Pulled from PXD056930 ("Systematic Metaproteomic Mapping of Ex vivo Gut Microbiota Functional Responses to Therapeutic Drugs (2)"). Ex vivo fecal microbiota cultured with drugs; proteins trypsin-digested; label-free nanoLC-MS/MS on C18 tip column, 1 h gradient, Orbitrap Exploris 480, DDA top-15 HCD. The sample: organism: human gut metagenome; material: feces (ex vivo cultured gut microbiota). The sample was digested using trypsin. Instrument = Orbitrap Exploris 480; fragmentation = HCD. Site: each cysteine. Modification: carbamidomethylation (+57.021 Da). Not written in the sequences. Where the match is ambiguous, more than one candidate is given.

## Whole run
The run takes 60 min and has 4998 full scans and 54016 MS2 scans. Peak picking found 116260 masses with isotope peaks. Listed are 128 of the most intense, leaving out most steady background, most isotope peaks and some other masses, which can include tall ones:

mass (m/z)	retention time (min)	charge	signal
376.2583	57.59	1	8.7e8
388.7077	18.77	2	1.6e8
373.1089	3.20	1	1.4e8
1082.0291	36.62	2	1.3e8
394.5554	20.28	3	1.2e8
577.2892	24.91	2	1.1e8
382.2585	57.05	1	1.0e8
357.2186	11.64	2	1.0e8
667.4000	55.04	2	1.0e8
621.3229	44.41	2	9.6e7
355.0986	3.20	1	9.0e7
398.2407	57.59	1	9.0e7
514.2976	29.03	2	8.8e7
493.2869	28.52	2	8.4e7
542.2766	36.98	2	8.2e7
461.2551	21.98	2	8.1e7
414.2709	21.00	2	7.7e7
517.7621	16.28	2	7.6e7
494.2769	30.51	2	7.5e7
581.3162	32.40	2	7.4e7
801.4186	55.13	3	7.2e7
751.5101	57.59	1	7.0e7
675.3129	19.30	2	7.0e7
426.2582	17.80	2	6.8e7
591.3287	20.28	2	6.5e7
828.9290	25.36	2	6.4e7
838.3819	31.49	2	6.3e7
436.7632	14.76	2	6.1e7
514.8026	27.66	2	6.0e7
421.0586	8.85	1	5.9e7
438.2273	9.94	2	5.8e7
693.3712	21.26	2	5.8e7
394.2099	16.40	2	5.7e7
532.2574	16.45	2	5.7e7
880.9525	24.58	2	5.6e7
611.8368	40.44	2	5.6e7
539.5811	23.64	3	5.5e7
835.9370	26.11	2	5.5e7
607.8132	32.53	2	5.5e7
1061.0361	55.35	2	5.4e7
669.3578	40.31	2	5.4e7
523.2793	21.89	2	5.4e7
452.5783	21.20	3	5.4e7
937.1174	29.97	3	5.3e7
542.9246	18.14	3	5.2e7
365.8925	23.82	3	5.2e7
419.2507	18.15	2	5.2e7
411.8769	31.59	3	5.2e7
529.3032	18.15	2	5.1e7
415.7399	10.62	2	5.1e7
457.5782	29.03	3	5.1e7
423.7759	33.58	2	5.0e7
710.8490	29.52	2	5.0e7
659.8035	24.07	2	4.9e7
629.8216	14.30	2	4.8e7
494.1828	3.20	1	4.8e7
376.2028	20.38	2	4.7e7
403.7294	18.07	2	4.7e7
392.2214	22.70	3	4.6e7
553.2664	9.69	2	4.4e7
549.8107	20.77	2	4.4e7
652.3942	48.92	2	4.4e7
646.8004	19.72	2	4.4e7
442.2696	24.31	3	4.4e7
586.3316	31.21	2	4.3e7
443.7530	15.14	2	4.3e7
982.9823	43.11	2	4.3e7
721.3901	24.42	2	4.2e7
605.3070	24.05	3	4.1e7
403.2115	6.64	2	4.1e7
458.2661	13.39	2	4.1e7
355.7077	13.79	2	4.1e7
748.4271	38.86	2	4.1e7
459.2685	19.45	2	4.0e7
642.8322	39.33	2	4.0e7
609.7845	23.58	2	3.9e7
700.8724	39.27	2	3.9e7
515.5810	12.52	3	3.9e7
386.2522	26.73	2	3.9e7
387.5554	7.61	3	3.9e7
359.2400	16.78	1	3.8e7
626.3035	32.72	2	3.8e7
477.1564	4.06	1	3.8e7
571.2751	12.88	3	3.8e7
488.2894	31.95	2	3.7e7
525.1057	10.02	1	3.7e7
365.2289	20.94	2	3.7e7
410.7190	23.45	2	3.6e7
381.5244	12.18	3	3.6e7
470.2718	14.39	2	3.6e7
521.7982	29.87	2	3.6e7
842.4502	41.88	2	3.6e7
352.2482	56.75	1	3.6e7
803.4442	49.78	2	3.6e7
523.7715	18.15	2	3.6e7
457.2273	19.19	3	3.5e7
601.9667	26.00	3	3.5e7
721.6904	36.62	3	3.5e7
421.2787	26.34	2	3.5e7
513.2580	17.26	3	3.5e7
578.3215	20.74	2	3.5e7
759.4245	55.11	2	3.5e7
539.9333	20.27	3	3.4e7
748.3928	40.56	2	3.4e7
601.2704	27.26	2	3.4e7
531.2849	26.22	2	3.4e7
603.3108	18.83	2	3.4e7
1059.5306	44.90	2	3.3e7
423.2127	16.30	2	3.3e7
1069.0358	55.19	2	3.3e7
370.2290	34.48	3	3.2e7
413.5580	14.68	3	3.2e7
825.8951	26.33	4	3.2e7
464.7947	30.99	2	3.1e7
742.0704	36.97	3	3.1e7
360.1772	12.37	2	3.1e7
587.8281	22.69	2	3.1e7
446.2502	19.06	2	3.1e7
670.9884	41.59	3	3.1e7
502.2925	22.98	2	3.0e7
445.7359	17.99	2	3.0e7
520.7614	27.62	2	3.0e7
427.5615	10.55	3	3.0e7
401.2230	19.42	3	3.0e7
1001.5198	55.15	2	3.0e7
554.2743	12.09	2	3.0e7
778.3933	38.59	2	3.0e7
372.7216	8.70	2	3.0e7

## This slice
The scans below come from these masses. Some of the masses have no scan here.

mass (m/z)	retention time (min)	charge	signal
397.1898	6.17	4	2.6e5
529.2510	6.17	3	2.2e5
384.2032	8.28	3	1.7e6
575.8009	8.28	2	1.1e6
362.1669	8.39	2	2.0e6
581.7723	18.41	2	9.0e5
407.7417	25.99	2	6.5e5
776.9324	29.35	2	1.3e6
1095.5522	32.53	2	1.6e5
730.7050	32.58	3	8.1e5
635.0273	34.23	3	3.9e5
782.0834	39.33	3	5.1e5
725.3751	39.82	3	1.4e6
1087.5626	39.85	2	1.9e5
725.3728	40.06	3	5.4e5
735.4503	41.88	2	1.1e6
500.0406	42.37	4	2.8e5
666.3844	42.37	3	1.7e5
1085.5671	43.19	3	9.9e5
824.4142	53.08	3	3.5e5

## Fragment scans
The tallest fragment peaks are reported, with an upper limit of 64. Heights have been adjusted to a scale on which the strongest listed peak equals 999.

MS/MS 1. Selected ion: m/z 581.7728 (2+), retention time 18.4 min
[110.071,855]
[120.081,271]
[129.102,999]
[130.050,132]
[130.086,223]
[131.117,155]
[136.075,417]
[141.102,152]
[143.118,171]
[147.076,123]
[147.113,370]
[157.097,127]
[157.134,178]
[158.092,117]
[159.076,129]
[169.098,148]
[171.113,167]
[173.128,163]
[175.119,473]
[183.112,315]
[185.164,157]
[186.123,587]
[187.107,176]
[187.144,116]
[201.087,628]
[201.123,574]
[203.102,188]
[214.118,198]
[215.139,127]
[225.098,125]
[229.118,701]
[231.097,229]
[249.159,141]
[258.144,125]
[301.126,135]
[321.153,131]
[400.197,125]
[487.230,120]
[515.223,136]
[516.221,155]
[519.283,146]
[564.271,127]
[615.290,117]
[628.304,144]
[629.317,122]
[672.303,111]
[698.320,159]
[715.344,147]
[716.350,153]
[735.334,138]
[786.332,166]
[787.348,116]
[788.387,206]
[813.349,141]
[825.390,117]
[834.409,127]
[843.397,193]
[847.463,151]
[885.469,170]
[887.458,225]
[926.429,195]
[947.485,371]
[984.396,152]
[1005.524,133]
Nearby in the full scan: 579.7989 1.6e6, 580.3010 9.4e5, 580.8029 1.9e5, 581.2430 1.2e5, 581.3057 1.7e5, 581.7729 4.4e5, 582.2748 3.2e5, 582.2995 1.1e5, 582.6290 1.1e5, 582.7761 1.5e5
Annotated peaks:
672.303,y(6)
229.118,b(2) +LD
628.304,b(5) +VYH
715.344,b(6) +S
843.397,b(7) +Q
201.087,y(2)-H2O
516.221,y(9)-H2O 2+
825.390,b(7)-H2O
926.429,b(8)-H2O
201.123,a(2)
400.197,internal VYH
487.230,internal VYHS
515.223,internal DVYH
110.071,immonium H
136.075,immonium Y
Top candidate: LDVYHSQTEA - confident

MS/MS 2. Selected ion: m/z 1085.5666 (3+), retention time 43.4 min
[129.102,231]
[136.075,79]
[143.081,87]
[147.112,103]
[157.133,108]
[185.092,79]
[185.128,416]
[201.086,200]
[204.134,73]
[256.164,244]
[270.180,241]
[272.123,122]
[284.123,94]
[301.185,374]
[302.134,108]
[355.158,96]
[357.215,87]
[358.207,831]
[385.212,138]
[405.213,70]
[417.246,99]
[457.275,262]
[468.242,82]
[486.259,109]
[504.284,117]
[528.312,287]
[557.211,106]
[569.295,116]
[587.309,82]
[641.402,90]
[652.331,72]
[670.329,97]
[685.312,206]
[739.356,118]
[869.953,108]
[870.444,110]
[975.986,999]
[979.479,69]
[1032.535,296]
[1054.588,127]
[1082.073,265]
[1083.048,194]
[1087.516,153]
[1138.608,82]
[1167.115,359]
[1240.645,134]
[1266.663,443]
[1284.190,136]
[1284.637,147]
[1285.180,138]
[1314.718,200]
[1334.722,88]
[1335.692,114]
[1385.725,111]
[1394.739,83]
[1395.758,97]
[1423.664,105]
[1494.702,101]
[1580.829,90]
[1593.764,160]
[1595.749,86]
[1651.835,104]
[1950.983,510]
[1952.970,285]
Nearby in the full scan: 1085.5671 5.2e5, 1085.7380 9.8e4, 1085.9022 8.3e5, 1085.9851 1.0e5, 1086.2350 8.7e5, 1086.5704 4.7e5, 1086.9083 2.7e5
Annotated peaks:
147.112,y(1) +K
204.134,y(2) +G
301.185,y(3) +P
358.207,y(4) +G
457.275,y(5) +V
528.312,y(6) +A
641.402,y(7) +I
1054.588,y(11)
1266.663,y(13) +PD
1394.739,y(14) +K
1580.829,y(16) +GE
1651.835,y(17) +A
869.953,y(18) 2+ +S
1950.983,y(20) +PD
975.986,y(20) 2+
1032.535,y(21) 2+ +I
1082.073,y(22) 2+ +V
1138.608,y(23) 2+ +I
1167.115,y(24) 2+ +G
1240.645,y(25) 2+ +F
1284.190,y(26) 2+ +S
185.128,b(2) +LA
256.164,b(3) +A
385.212,b(4) +E
486.259,b(5) +T
587.309,b(6) +T
979.479,b(10)
129.102,y(1)-H2O
468.242,b(5)-H2O
569.295,b(6)-H2O
670.329,b(7)-H2O
157.133,a(2)
357.215,a(4)
143.081,internal AA
201.086,internal AE
270.180,internal GIV
272.123,internal AAE
284.123,internal AET-H2O
302.134,internal AET
405.213,internal SFGI
417.246,internal FGIV
Top candidate: LAAETTTSFGIVIPDSAGEKPDQGEVIAVGPGK - confident

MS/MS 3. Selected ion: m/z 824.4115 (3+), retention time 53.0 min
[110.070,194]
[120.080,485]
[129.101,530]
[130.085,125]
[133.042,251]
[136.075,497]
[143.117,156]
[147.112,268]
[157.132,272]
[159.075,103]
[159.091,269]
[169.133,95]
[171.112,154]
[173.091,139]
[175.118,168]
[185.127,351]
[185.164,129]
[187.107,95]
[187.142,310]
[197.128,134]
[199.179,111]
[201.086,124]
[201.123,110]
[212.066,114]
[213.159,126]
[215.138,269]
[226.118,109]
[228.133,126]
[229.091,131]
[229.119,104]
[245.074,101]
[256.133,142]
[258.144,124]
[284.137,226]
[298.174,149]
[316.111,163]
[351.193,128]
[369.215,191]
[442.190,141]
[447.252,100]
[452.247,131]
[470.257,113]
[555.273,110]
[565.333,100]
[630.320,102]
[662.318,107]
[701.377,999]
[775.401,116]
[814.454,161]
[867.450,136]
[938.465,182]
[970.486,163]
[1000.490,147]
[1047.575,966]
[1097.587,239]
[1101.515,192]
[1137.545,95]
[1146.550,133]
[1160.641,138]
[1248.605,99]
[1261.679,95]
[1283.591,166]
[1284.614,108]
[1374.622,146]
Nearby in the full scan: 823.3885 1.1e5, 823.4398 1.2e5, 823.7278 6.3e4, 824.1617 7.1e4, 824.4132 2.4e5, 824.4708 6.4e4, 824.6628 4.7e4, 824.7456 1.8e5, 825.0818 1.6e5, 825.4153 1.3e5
Annotated peaks:
147.112,y(1) +K
701.377,y(7)
351.193,y(7) 2+
814.454,y(8) +I
1097.587,y(10) +PW
229.091,b(2) +NN
1101.515,b(9)
1374.622,b(11) +LC
129.101,y(1)-H2O
130.085,y(1)-NH3
212.066,b(2)-NH3
298.174,internal IPS
442.190,internal PSAGE
555.273,internal PSAGEL
110.070,immonium H
120.080,immonium F
133.042,immonium C(cam)
159.091,immonium W
Top candidate: NNTCFIHLTLCPWIPSAGELK - fairly confident

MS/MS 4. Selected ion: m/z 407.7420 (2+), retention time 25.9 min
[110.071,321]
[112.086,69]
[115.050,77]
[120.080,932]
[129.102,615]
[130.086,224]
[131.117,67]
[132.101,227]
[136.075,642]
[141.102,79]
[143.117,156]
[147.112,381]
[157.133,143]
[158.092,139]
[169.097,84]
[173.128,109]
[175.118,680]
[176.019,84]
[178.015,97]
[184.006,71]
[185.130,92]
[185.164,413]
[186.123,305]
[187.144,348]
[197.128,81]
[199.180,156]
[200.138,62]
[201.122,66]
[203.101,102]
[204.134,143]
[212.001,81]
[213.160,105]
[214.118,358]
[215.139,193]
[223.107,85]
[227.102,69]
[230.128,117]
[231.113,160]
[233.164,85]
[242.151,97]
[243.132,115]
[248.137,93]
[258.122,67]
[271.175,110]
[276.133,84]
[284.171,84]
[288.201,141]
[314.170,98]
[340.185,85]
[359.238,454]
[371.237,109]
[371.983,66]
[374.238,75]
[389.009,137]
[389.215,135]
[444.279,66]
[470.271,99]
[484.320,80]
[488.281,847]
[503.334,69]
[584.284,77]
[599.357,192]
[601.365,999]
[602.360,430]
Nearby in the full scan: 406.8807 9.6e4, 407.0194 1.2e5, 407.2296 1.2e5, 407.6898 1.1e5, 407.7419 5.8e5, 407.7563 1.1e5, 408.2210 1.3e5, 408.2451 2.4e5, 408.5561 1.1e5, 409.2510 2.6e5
Annotated peaks:
175.118,y(1) +R
288.201,y(2) +I
359.238,y(3) +A
488.281,y(4) +E
601.365,y(5) +L
115.050,b(2) +GG
214.118,b(3) +V
158.092,y(1)-NH3
271.175,y(2)-NH3
470.271,y(4)-H2O
186.123,a(3)
314.170,internal LEA
112.086,immonium R-NH3
Top candidate: GGVLEAIR - confident

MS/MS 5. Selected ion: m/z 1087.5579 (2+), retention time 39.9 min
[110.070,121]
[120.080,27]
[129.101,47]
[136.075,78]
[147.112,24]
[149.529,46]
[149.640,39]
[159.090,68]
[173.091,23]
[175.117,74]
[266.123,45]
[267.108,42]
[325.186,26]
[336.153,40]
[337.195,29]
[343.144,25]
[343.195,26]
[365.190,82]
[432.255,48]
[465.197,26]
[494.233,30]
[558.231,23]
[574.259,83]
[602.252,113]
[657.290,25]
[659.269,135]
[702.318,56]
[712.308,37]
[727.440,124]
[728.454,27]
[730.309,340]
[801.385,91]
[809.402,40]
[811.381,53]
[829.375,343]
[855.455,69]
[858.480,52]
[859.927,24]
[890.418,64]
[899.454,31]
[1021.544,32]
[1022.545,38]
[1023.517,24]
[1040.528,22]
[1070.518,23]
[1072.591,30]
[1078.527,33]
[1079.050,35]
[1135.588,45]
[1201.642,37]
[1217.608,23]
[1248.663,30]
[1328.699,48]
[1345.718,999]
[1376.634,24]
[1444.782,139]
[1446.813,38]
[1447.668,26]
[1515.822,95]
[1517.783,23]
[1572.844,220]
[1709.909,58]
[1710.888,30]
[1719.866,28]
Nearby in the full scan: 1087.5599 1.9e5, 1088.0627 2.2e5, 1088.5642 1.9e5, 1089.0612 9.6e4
Annotated peaks:
175.117,y(1) +R
432.255,y(4) +GVT
727.440,y(7) +PVV
858.480,y(8) +M
1021.544,y(9) +Y
1135.588,y(10) +N
1248.663,y(11) +L
1345.718,y(12) +P
1444.782,y(13) +V
1515.822,y(14) +A
1572.844,y(15) +G
1709.909,y(16) +H
855.455,y(16) 2+
173.091,b(2) +TA
336.153,b(3) +Y
465.197,b(4) +E
602.252,b(5) +H
659.269,b(6) +G
730.309,b(7) +A
829.375,b(8) +V
1447.668,b(13)
1328.699,y(12)-NH3
574.259,a(5)
702.318,a(7)
801.385,a(8)
266.123,internal HGA
267.108,internal EH
325.186,internal PLN
365.190,internal HGAV
110.070,immonium H
136.075,immonium Y
1022.545,y(9) isotope
Top candidate: TAYEHGAVPLNYMPVVGVTR - confident

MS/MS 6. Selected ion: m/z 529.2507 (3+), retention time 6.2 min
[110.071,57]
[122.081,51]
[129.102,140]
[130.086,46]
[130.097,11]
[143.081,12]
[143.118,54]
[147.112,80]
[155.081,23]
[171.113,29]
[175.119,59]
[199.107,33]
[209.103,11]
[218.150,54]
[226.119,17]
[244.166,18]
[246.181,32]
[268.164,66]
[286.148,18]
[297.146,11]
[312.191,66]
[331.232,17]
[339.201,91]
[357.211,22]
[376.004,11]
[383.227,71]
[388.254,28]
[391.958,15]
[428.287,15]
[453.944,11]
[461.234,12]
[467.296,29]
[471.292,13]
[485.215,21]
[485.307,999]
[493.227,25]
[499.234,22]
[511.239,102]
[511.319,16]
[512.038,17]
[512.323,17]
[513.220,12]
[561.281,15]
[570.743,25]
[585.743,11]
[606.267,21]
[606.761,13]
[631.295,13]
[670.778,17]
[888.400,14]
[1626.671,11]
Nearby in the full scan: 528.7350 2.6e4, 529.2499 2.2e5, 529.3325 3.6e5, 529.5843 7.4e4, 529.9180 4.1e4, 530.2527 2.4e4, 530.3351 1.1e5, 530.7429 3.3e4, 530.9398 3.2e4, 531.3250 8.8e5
Annotated peaks:
147.112,y(1) +K
246.181,y(2) +V
561.281,y(5) +DAE
171.113,b(2) +GL
631.295,b(6)
888.400,b(8) +EQ
570.743,b(10) 2+ +HD
606.267,b(11) 2+ +A
670.778,b(12) 2+ +E
129.102,y(1)-H2O
130.086,y(1)-NH3
357.211,y(3)-H2O
143.118,a(2)
110.071,immonium H
Top candidate: GLAHHDEQHDAEVK - confident

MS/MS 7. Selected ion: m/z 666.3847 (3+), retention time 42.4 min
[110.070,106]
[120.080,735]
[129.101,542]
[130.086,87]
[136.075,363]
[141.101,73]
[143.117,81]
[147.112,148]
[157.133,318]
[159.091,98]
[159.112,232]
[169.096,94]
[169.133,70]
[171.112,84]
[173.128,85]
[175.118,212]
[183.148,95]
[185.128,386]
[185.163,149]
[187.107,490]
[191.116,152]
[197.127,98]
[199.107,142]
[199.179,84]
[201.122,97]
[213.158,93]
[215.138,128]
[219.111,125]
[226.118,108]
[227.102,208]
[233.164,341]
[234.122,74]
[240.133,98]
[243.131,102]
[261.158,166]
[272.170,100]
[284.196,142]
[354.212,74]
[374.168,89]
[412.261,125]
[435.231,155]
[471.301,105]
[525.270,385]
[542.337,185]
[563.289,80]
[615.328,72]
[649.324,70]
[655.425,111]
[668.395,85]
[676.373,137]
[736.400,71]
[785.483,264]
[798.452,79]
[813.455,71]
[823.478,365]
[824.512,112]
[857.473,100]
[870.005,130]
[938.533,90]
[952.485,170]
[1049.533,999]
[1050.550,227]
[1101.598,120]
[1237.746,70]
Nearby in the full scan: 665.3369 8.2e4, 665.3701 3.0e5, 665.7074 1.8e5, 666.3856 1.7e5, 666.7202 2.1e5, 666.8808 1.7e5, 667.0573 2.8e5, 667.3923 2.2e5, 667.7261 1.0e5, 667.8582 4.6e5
Annotated peaks:
175.118,y(1) +R
272.170,y(2) +P
471.301,y(4) +AK
542.337,y(5) +A
655.425,y(6) +L
412.261,y(8) 2+ +PA
938.533,y(9) +D
1101.598,y(10) +Y
857.473,y(15) 2+
185.128,b(2) +AL
284.196,b(3) +V
157.133,a(2)
136.075,immonium Y
Top candidate: ALVLELEKYDPALAAKPR - confident

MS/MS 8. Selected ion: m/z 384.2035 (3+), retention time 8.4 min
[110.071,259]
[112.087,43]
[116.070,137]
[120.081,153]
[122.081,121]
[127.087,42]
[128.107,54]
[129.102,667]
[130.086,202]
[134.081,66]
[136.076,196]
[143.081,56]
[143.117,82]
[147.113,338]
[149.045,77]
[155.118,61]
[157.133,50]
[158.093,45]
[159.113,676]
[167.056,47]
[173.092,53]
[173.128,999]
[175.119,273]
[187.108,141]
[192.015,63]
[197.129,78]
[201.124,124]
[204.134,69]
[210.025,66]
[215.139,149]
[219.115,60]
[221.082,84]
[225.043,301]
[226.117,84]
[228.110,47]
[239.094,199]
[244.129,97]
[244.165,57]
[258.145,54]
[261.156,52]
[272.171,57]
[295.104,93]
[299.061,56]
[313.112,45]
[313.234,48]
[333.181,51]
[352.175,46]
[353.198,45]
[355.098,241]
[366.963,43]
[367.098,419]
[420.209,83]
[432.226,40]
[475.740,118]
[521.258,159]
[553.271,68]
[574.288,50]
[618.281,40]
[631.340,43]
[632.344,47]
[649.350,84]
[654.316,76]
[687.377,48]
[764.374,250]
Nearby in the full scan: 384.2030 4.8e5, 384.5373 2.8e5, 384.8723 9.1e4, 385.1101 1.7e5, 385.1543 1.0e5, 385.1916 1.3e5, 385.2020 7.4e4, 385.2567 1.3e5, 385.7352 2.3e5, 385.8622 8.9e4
Annotated peaks:
147.113,y(1) +K
333.181,y(3) +GE
420.209,y(4) +S
521.258,y(5) +T
649.350,y(6) +K
764.374,y(7) +D
432.226,y(8) 2+ +V
475.740,y(9) 2+ +S
201.124,b(2) +SL
129.102,y(1)-H2O
130.086,y(1)-NH3
258.145,y(2)-H2O
631.340,y(6)-H2O
173.128,a(2)
Top candidate: SLSVDKTSGEK - confident

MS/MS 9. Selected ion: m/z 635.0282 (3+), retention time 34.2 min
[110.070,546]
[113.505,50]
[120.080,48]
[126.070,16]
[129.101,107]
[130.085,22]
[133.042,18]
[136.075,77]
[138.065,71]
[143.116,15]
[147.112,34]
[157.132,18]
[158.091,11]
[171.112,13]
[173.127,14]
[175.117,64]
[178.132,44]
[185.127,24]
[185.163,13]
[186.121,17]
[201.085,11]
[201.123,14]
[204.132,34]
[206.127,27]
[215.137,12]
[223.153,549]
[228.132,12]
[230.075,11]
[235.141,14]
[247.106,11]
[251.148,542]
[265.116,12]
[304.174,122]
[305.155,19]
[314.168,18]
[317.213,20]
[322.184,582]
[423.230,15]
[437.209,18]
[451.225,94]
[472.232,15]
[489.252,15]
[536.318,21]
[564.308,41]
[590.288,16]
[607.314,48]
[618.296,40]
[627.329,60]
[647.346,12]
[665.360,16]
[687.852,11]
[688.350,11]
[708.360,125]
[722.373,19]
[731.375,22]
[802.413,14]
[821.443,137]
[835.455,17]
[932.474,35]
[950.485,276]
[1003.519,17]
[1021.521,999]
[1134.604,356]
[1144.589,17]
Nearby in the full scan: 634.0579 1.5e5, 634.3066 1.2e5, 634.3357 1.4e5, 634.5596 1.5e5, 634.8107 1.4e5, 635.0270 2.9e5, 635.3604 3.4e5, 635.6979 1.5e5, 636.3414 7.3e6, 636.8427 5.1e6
Annotated peaks:
147.112,y(1) +K
204.132,y(2) +G
317.213,y(3) +L
304.174,b(2) +RF
489.252,b(4) +AN
618.296,b(5) +E
731.375,b(6) +I
802.413,b(7) +A
687.852,b(12) 2+
129.101,y(1)-H2O
130.085,y(1)-NH3
186.121,y(2)-H2O
120.080,immonium F
688.350,b(12) 2+ isotope
Top candidate: RFANEIATDDKIVILGK - fairly confident

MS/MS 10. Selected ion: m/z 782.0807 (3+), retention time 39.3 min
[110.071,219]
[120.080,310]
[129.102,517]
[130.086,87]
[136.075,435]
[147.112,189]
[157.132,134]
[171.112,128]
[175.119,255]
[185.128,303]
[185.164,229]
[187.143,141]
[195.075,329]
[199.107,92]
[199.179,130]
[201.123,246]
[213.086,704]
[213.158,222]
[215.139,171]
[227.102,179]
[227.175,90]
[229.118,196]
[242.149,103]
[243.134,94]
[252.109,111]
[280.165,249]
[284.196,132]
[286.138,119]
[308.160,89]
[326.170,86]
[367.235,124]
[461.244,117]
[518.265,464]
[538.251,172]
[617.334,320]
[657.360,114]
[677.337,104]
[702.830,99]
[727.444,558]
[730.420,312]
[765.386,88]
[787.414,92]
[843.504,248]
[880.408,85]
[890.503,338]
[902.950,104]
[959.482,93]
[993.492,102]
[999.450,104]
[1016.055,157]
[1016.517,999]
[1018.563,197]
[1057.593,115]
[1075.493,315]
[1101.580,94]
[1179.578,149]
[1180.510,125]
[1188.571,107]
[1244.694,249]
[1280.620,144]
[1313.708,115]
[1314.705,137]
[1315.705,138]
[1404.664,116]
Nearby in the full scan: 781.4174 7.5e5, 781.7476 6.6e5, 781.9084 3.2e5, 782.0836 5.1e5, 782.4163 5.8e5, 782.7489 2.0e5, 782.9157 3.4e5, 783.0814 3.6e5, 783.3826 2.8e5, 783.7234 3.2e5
Annotated peaks: none
Top candidate: no confident match

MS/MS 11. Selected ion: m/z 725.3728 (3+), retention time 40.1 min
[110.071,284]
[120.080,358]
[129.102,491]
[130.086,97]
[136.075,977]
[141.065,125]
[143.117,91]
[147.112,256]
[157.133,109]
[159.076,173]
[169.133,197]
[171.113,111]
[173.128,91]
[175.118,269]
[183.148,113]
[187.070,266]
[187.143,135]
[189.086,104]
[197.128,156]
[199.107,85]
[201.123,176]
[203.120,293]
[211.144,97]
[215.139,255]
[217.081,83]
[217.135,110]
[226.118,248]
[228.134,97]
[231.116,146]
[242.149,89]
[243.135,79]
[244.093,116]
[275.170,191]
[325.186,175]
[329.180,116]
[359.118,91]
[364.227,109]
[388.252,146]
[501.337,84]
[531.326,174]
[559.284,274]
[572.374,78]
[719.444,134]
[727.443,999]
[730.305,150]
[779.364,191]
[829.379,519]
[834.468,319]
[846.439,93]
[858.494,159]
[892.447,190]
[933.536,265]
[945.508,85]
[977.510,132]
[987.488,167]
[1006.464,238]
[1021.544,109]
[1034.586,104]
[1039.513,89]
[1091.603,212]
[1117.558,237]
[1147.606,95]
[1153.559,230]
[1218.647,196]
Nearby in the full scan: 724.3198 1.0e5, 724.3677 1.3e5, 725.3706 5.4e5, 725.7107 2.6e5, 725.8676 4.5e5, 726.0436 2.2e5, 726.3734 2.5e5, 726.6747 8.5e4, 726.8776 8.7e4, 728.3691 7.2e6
The same neutral mass as scan 5, at another charge and at about the same time. The peaks in common include that scan's b(7), b(8), y(1), y(7), y(8) and y(9).
Annotated peaks:
175.118,y(1) +R
531.326,y(5)
727.443,y(7) +PV
364.227,y(7) 2+
858.494,y(8) +M
1021.544,y(9) +Y
730.305,b(7)
829.379,b(8) +V
1039.513,b(10) +PL
1153.559,b(11) +N
559.284,y(10)-H2O 2+
228.134,internal GAV
325.186,internal PLN
110.071,immonium H
136.075,immonium Y
Top candidate: TAYEHGAVPLNYMPVVGVTR - fairly confident

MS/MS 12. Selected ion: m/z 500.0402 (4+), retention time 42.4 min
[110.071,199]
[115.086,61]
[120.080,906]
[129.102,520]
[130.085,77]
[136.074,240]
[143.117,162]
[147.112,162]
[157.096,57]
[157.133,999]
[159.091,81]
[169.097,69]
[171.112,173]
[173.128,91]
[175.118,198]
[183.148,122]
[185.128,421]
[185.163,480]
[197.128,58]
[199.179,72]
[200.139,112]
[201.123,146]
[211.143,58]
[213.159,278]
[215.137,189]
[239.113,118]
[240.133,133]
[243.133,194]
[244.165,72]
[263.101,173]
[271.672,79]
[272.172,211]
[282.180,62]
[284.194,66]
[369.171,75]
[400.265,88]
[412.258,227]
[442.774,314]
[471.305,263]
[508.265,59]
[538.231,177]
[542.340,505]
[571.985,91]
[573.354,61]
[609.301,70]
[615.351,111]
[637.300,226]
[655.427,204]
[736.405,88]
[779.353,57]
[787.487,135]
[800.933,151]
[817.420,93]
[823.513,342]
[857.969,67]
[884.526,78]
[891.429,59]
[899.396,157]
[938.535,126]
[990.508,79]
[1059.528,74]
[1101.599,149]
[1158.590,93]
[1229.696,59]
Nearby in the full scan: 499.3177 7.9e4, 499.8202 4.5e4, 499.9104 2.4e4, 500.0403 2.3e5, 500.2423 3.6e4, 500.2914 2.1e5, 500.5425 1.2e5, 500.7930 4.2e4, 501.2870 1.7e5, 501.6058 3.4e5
Same neutral mass as scan 7, in a different charge state and at about the same time. Recurring here: that scan's y(1), y(2), y(4), y(5), y(6), y(8) 2+, y(9) and y(10).
Annotated peaks:
175.118,y(1) +R
272.172,y(2) +P
400.265,y(3) +K
471.305,y(4) +A
542.340,y(5) +A
271.672,y(5) 2+
655.427,y(6) +L
823.513,y(8) +PA
412.258,y(8) 2+
938.535,y(9) +D
1101.599,y(10) +Y
1229.696,y(11) +K
615.351,y(11) 2+
736.405,y(13) 2+ +LE
800.933,y(14) 2+ +E
571.985,y(15) 3+ +L
185.128,b(2) +AL
284.194,b(3) +V
157.133,a(2)
169.097,internal PA
185.163,internal LV-CO
200.139,internal AK
213.159,internal LV
215.137,internal LE-CO
243.133,internal LE
282.180,internal PAL
136.074,immonium Y
Top candidate: ALVLELEKYDPALAAKPR - confident

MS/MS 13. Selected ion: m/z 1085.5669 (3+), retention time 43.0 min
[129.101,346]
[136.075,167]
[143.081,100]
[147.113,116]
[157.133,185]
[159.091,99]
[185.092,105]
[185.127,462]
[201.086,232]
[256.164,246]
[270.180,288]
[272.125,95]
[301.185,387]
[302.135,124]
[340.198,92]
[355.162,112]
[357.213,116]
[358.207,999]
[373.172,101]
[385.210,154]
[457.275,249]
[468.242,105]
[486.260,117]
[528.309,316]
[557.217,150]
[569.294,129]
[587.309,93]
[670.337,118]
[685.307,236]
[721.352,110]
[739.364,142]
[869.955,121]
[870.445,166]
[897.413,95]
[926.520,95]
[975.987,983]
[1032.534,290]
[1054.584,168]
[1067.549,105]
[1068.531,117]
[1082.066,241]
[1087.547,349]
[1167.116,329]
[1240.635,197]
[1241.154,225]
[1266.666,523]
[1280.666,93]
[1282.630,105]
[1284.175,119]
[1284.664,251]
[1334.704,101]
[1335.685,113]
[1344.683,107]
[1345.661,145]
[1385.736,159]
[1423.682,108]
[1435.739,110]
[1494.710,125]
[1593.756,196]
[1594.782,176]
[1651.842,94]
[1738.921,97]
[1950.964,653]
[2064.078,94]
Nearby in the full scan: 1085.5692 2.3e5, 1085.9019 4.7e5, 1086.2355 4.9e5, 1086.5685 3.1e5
The same precursor as scan 2 and at about the same time. Recurring here: scan 2's y(18) 2+, y(20), y(20) 2+, y(21) 2+, y(22) 2+, y(24) 2+, y(25) 2+ and y(26) 2+.
Annotated peaks:
147.113,y(1) +K
301.185,y(3) +PG
358.207,y(4) +G
457.275,y(5) +V
528.309,y(6) +A
926.520,y(10)
1054.584,y(11) +Q
1266.666,y(13) +PD
1651.842,y(17)
1738.921,y(18) +S
869.955,y(18) 2+
1950.964,y(20) +PD
975.987,y(20) 2+
2064.078,y(21) +I
1032.534,y(21) 2+
1082.066,y(22) 2+ +V
1167.116,y(24) 2+ +GI
1240.635,y(25) 2+ +F
1284.175,y(26) 2+ +S
1334.704,y(27) 2+ +T
1435.739,y(29) 2+ +TT
185.127,b(2) +LA
256.164,b(3) +A
385.210,b(4) +E
486.260,b(5) +T
587.309,b(6) +T
129.101,y(1)-H2O
340.198,y(4)-H2O
468.242,b(5)-H2O
569.294,b(6)-H2O
670.337,b(7)-H2O
157.133,a(2)
357.213,a(4)
143.081,internal AA
201.086,internal AE
270.180,internal GIV
272.125,internal AAE
302.135,internal AET
373.172,internal AAET
557.217,internal PDSAGE
Top candidate: LAAETTTSFGIVIPDSAGEKPDQGEVIAVGPGK - confident

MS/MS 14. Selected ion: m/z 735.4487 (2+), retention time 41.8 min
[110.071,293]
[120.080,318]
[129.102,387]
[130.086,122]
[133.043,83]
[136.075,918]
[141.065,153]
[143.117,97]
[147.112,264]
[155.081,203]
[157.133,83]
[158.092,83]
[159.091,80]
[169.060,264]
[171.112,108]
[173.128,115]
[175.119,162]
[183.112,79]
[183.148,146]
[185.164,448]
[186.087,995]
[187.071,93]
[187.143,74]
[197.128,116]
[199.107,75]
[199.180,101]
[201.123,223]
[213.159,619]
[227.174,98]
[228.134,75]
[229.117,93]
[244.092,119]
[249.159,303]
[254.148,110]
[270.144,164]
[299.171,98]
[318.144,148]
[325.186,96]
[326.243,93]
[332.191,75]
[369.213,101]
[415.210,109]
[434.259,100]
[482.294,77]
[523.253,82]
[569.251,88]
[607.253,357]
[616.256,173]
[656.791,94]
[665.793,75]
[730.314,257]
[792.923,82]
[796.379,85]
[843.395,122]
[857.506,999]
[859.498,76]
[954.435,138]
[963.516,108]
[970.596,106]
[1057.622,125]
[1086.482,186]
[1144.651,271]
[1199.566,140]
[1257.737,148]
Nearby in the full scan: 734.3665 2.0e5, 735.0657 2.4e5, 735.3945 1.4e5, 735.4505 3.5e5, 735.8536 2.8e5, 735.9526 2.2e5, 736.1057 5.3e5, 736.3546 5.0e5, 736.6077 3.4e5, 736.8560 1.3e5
Annotated peaks:
147.112,y(1) +K
434.259,y(4) +TSV
857.506,y(9)
970.596,y(10) +L
1057.622,y(11) +S
1144.651,y(12) +S
1257.737,y(13) +L
213.159,b(2) +VL
326.243,b(3) +L
129.102,y(1)-H2O
130.086,y(1)-NH3
482.294,b(5)-H2O
185.164,a(2)
228.134,internal GVA
254.148,internal PGV
325.186,internal PGVA
Top candidate: VLLSSLPGVAVTSVK - confident
Another precursor seems to contribute: ANLPGYLGNCHSSGTVILDQLGEEHMK, charge 4, m/z 735.85; its peaks: b(2) 186.087, b(3) 299.171, y(3) 415.210, y(6) 730.314, y(7) 843.395, y(9) 1086.482, y(10) 1199.566

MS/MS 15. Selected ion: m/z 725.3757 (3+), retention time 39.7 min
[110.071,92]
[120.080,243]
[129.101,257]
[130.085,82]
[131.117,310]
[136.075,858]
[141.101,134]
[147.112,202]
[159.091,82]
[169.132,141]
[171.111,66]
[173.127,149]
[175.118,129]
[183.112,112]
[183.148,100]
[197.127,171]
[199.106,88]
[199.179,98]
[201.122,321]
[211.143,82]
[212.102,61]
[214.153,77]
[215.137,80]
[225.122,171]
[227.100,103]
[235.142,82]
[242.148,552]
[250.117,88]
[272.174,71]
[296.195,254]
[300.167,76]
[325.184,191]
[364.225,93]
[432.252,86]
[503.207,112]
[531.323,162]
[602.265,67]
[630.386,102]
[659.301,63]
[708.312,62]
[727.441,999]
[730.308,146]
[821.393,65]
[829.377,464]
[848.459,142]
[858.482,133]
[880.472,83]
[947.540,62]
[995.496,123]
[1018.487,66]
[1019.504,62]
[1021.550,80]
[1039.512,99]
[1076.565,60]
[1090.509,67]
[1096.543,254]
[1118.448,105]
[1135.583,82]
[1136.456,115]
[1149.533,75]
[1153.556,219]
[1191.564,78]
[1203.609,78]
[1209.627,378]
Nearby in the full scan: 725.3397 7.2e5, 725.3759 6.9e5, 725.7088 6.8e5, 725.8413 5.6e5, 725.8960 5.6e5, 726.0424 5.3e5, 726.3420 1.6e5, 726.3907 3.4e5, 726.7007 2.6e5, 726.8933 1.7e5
Same neutral mass as scan 5, in a different charge state and at about the same time. Shared peaks include scan 5's b(7), b(8), y(1), y(4), y(7), y(8), y(9) and y(10).
Annotated peaks:
175.118,y(1) +R
432.252,y(4) +GVT
531.323,y(5) +V
630.386,y(6) +V
727.441,y(7) +P
364.225,y(7) 2+
858.482,y(8) +M
1021.550,y(9) +Y
1135.583,y(10) +N
730.308,b(7)
829.377,b(8) +V
1039.512,b(10) +PL
1153.556,b(11) +N
296.195,internal PVV
325.184,internal PLN
110.071,immonium H
136.075,immonium Y
Top candidate: TAYEHGAVPLNYMPVVGVTR - confident

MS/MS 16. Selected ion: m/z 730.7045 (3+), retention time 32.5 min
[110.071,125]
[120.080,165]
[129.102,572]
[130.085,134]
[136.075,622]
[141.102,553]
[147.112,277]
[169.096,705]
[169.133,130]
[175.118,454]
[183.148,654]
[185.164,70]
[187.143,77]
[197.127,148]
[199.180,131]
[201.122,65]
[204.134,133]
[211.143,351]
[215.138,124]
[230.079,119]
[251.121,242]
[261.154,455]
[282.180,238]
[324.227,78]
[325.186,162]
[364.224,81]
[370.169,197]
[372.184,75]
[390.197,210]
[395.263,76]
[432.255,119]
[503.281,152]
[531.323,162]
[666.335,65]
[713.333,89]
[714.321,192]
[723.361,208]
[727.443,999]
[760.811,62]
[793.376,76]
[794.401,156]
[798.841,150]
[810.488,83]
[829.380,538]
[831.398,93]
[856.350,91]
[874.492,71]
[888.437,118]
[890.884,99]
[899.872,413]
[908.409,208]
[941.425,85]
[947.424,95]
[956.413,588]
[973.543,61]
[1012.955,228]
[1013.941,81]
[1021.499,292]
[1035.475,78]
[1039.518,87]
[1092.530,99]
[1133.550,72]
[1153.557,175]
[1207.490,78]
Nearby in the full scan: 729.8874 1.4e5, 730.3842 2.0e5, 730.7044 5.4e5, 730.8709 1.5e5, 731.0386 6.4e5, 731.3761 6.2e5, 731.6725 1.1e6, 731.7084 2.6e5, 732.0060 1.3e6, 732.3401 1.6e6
Relative to scan 15, this peptide measures about 15.99 Da heavier. The peaks in common include scan 15's b(8), b(10), b(11), y(1), y(4), y(5), y(7) and y(7) 2+.
Annotated peaks:
175.118,y(1) +R
432.255,y(4) +GVT
531.323,y(5) +V
727.443,y(7) +PV
364.224,y(7) 2+
829.380,b(8)
1039.518,b(10) +PL
1153.557,b(11) +N
973.543,y(9)-CH4SO
1021.499,b(10)-H2O
325.186,internal PLN
110.071,immonium H
136.075,immonium Y
Top candidate: TAYEHGAVPLNYM[+15.9949]PVVGVTR - fairly confident

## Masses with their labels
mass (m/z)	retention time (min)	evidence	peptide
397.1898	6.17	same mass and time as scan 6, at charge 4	GLAHHDEQHDAEVK
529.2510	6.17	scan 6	GLAHHDEQHDAEVK
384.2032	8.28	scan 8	SLSVDKTSGEK
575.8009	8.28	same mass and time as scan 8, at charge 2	SLSVDKTSGEK
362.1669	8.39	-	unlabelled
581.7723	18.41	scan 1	LDVYHSQTEA
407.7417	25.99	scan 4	GGVLEAIR
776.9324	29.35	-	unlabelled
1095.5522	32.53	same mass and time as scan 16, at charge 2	TAYEHGAVPLNYM[+15.9949]PVVGVTR
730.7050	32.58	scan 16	TAYEHGAVPLNYM[+15.9949]PVVGVTR
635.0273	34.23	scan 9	RFANEIATDDKIVILGK
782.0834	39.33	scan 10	unlabelled
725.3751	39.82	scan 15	TAYEHGAVPLNYMPVVGVTR
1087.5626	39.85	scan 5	TAYEHGAVPLNYMPVVGVTR
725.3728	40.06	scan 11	TAYEHGAVPLNYMPVVGVTR
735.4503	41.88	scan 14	VLLSSLPGVAVTSVK
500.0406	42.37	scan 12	ALVLELEKYDPALAAKPR
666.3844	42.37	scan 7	ALVLELEKYDPALAAKPR
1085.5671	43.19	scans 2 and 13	LAAETTTSFGIVIPDSAGEKPDQGEVIAVGPGK
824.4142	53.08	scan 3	NNTCFIHLTLCPWIPSAGELK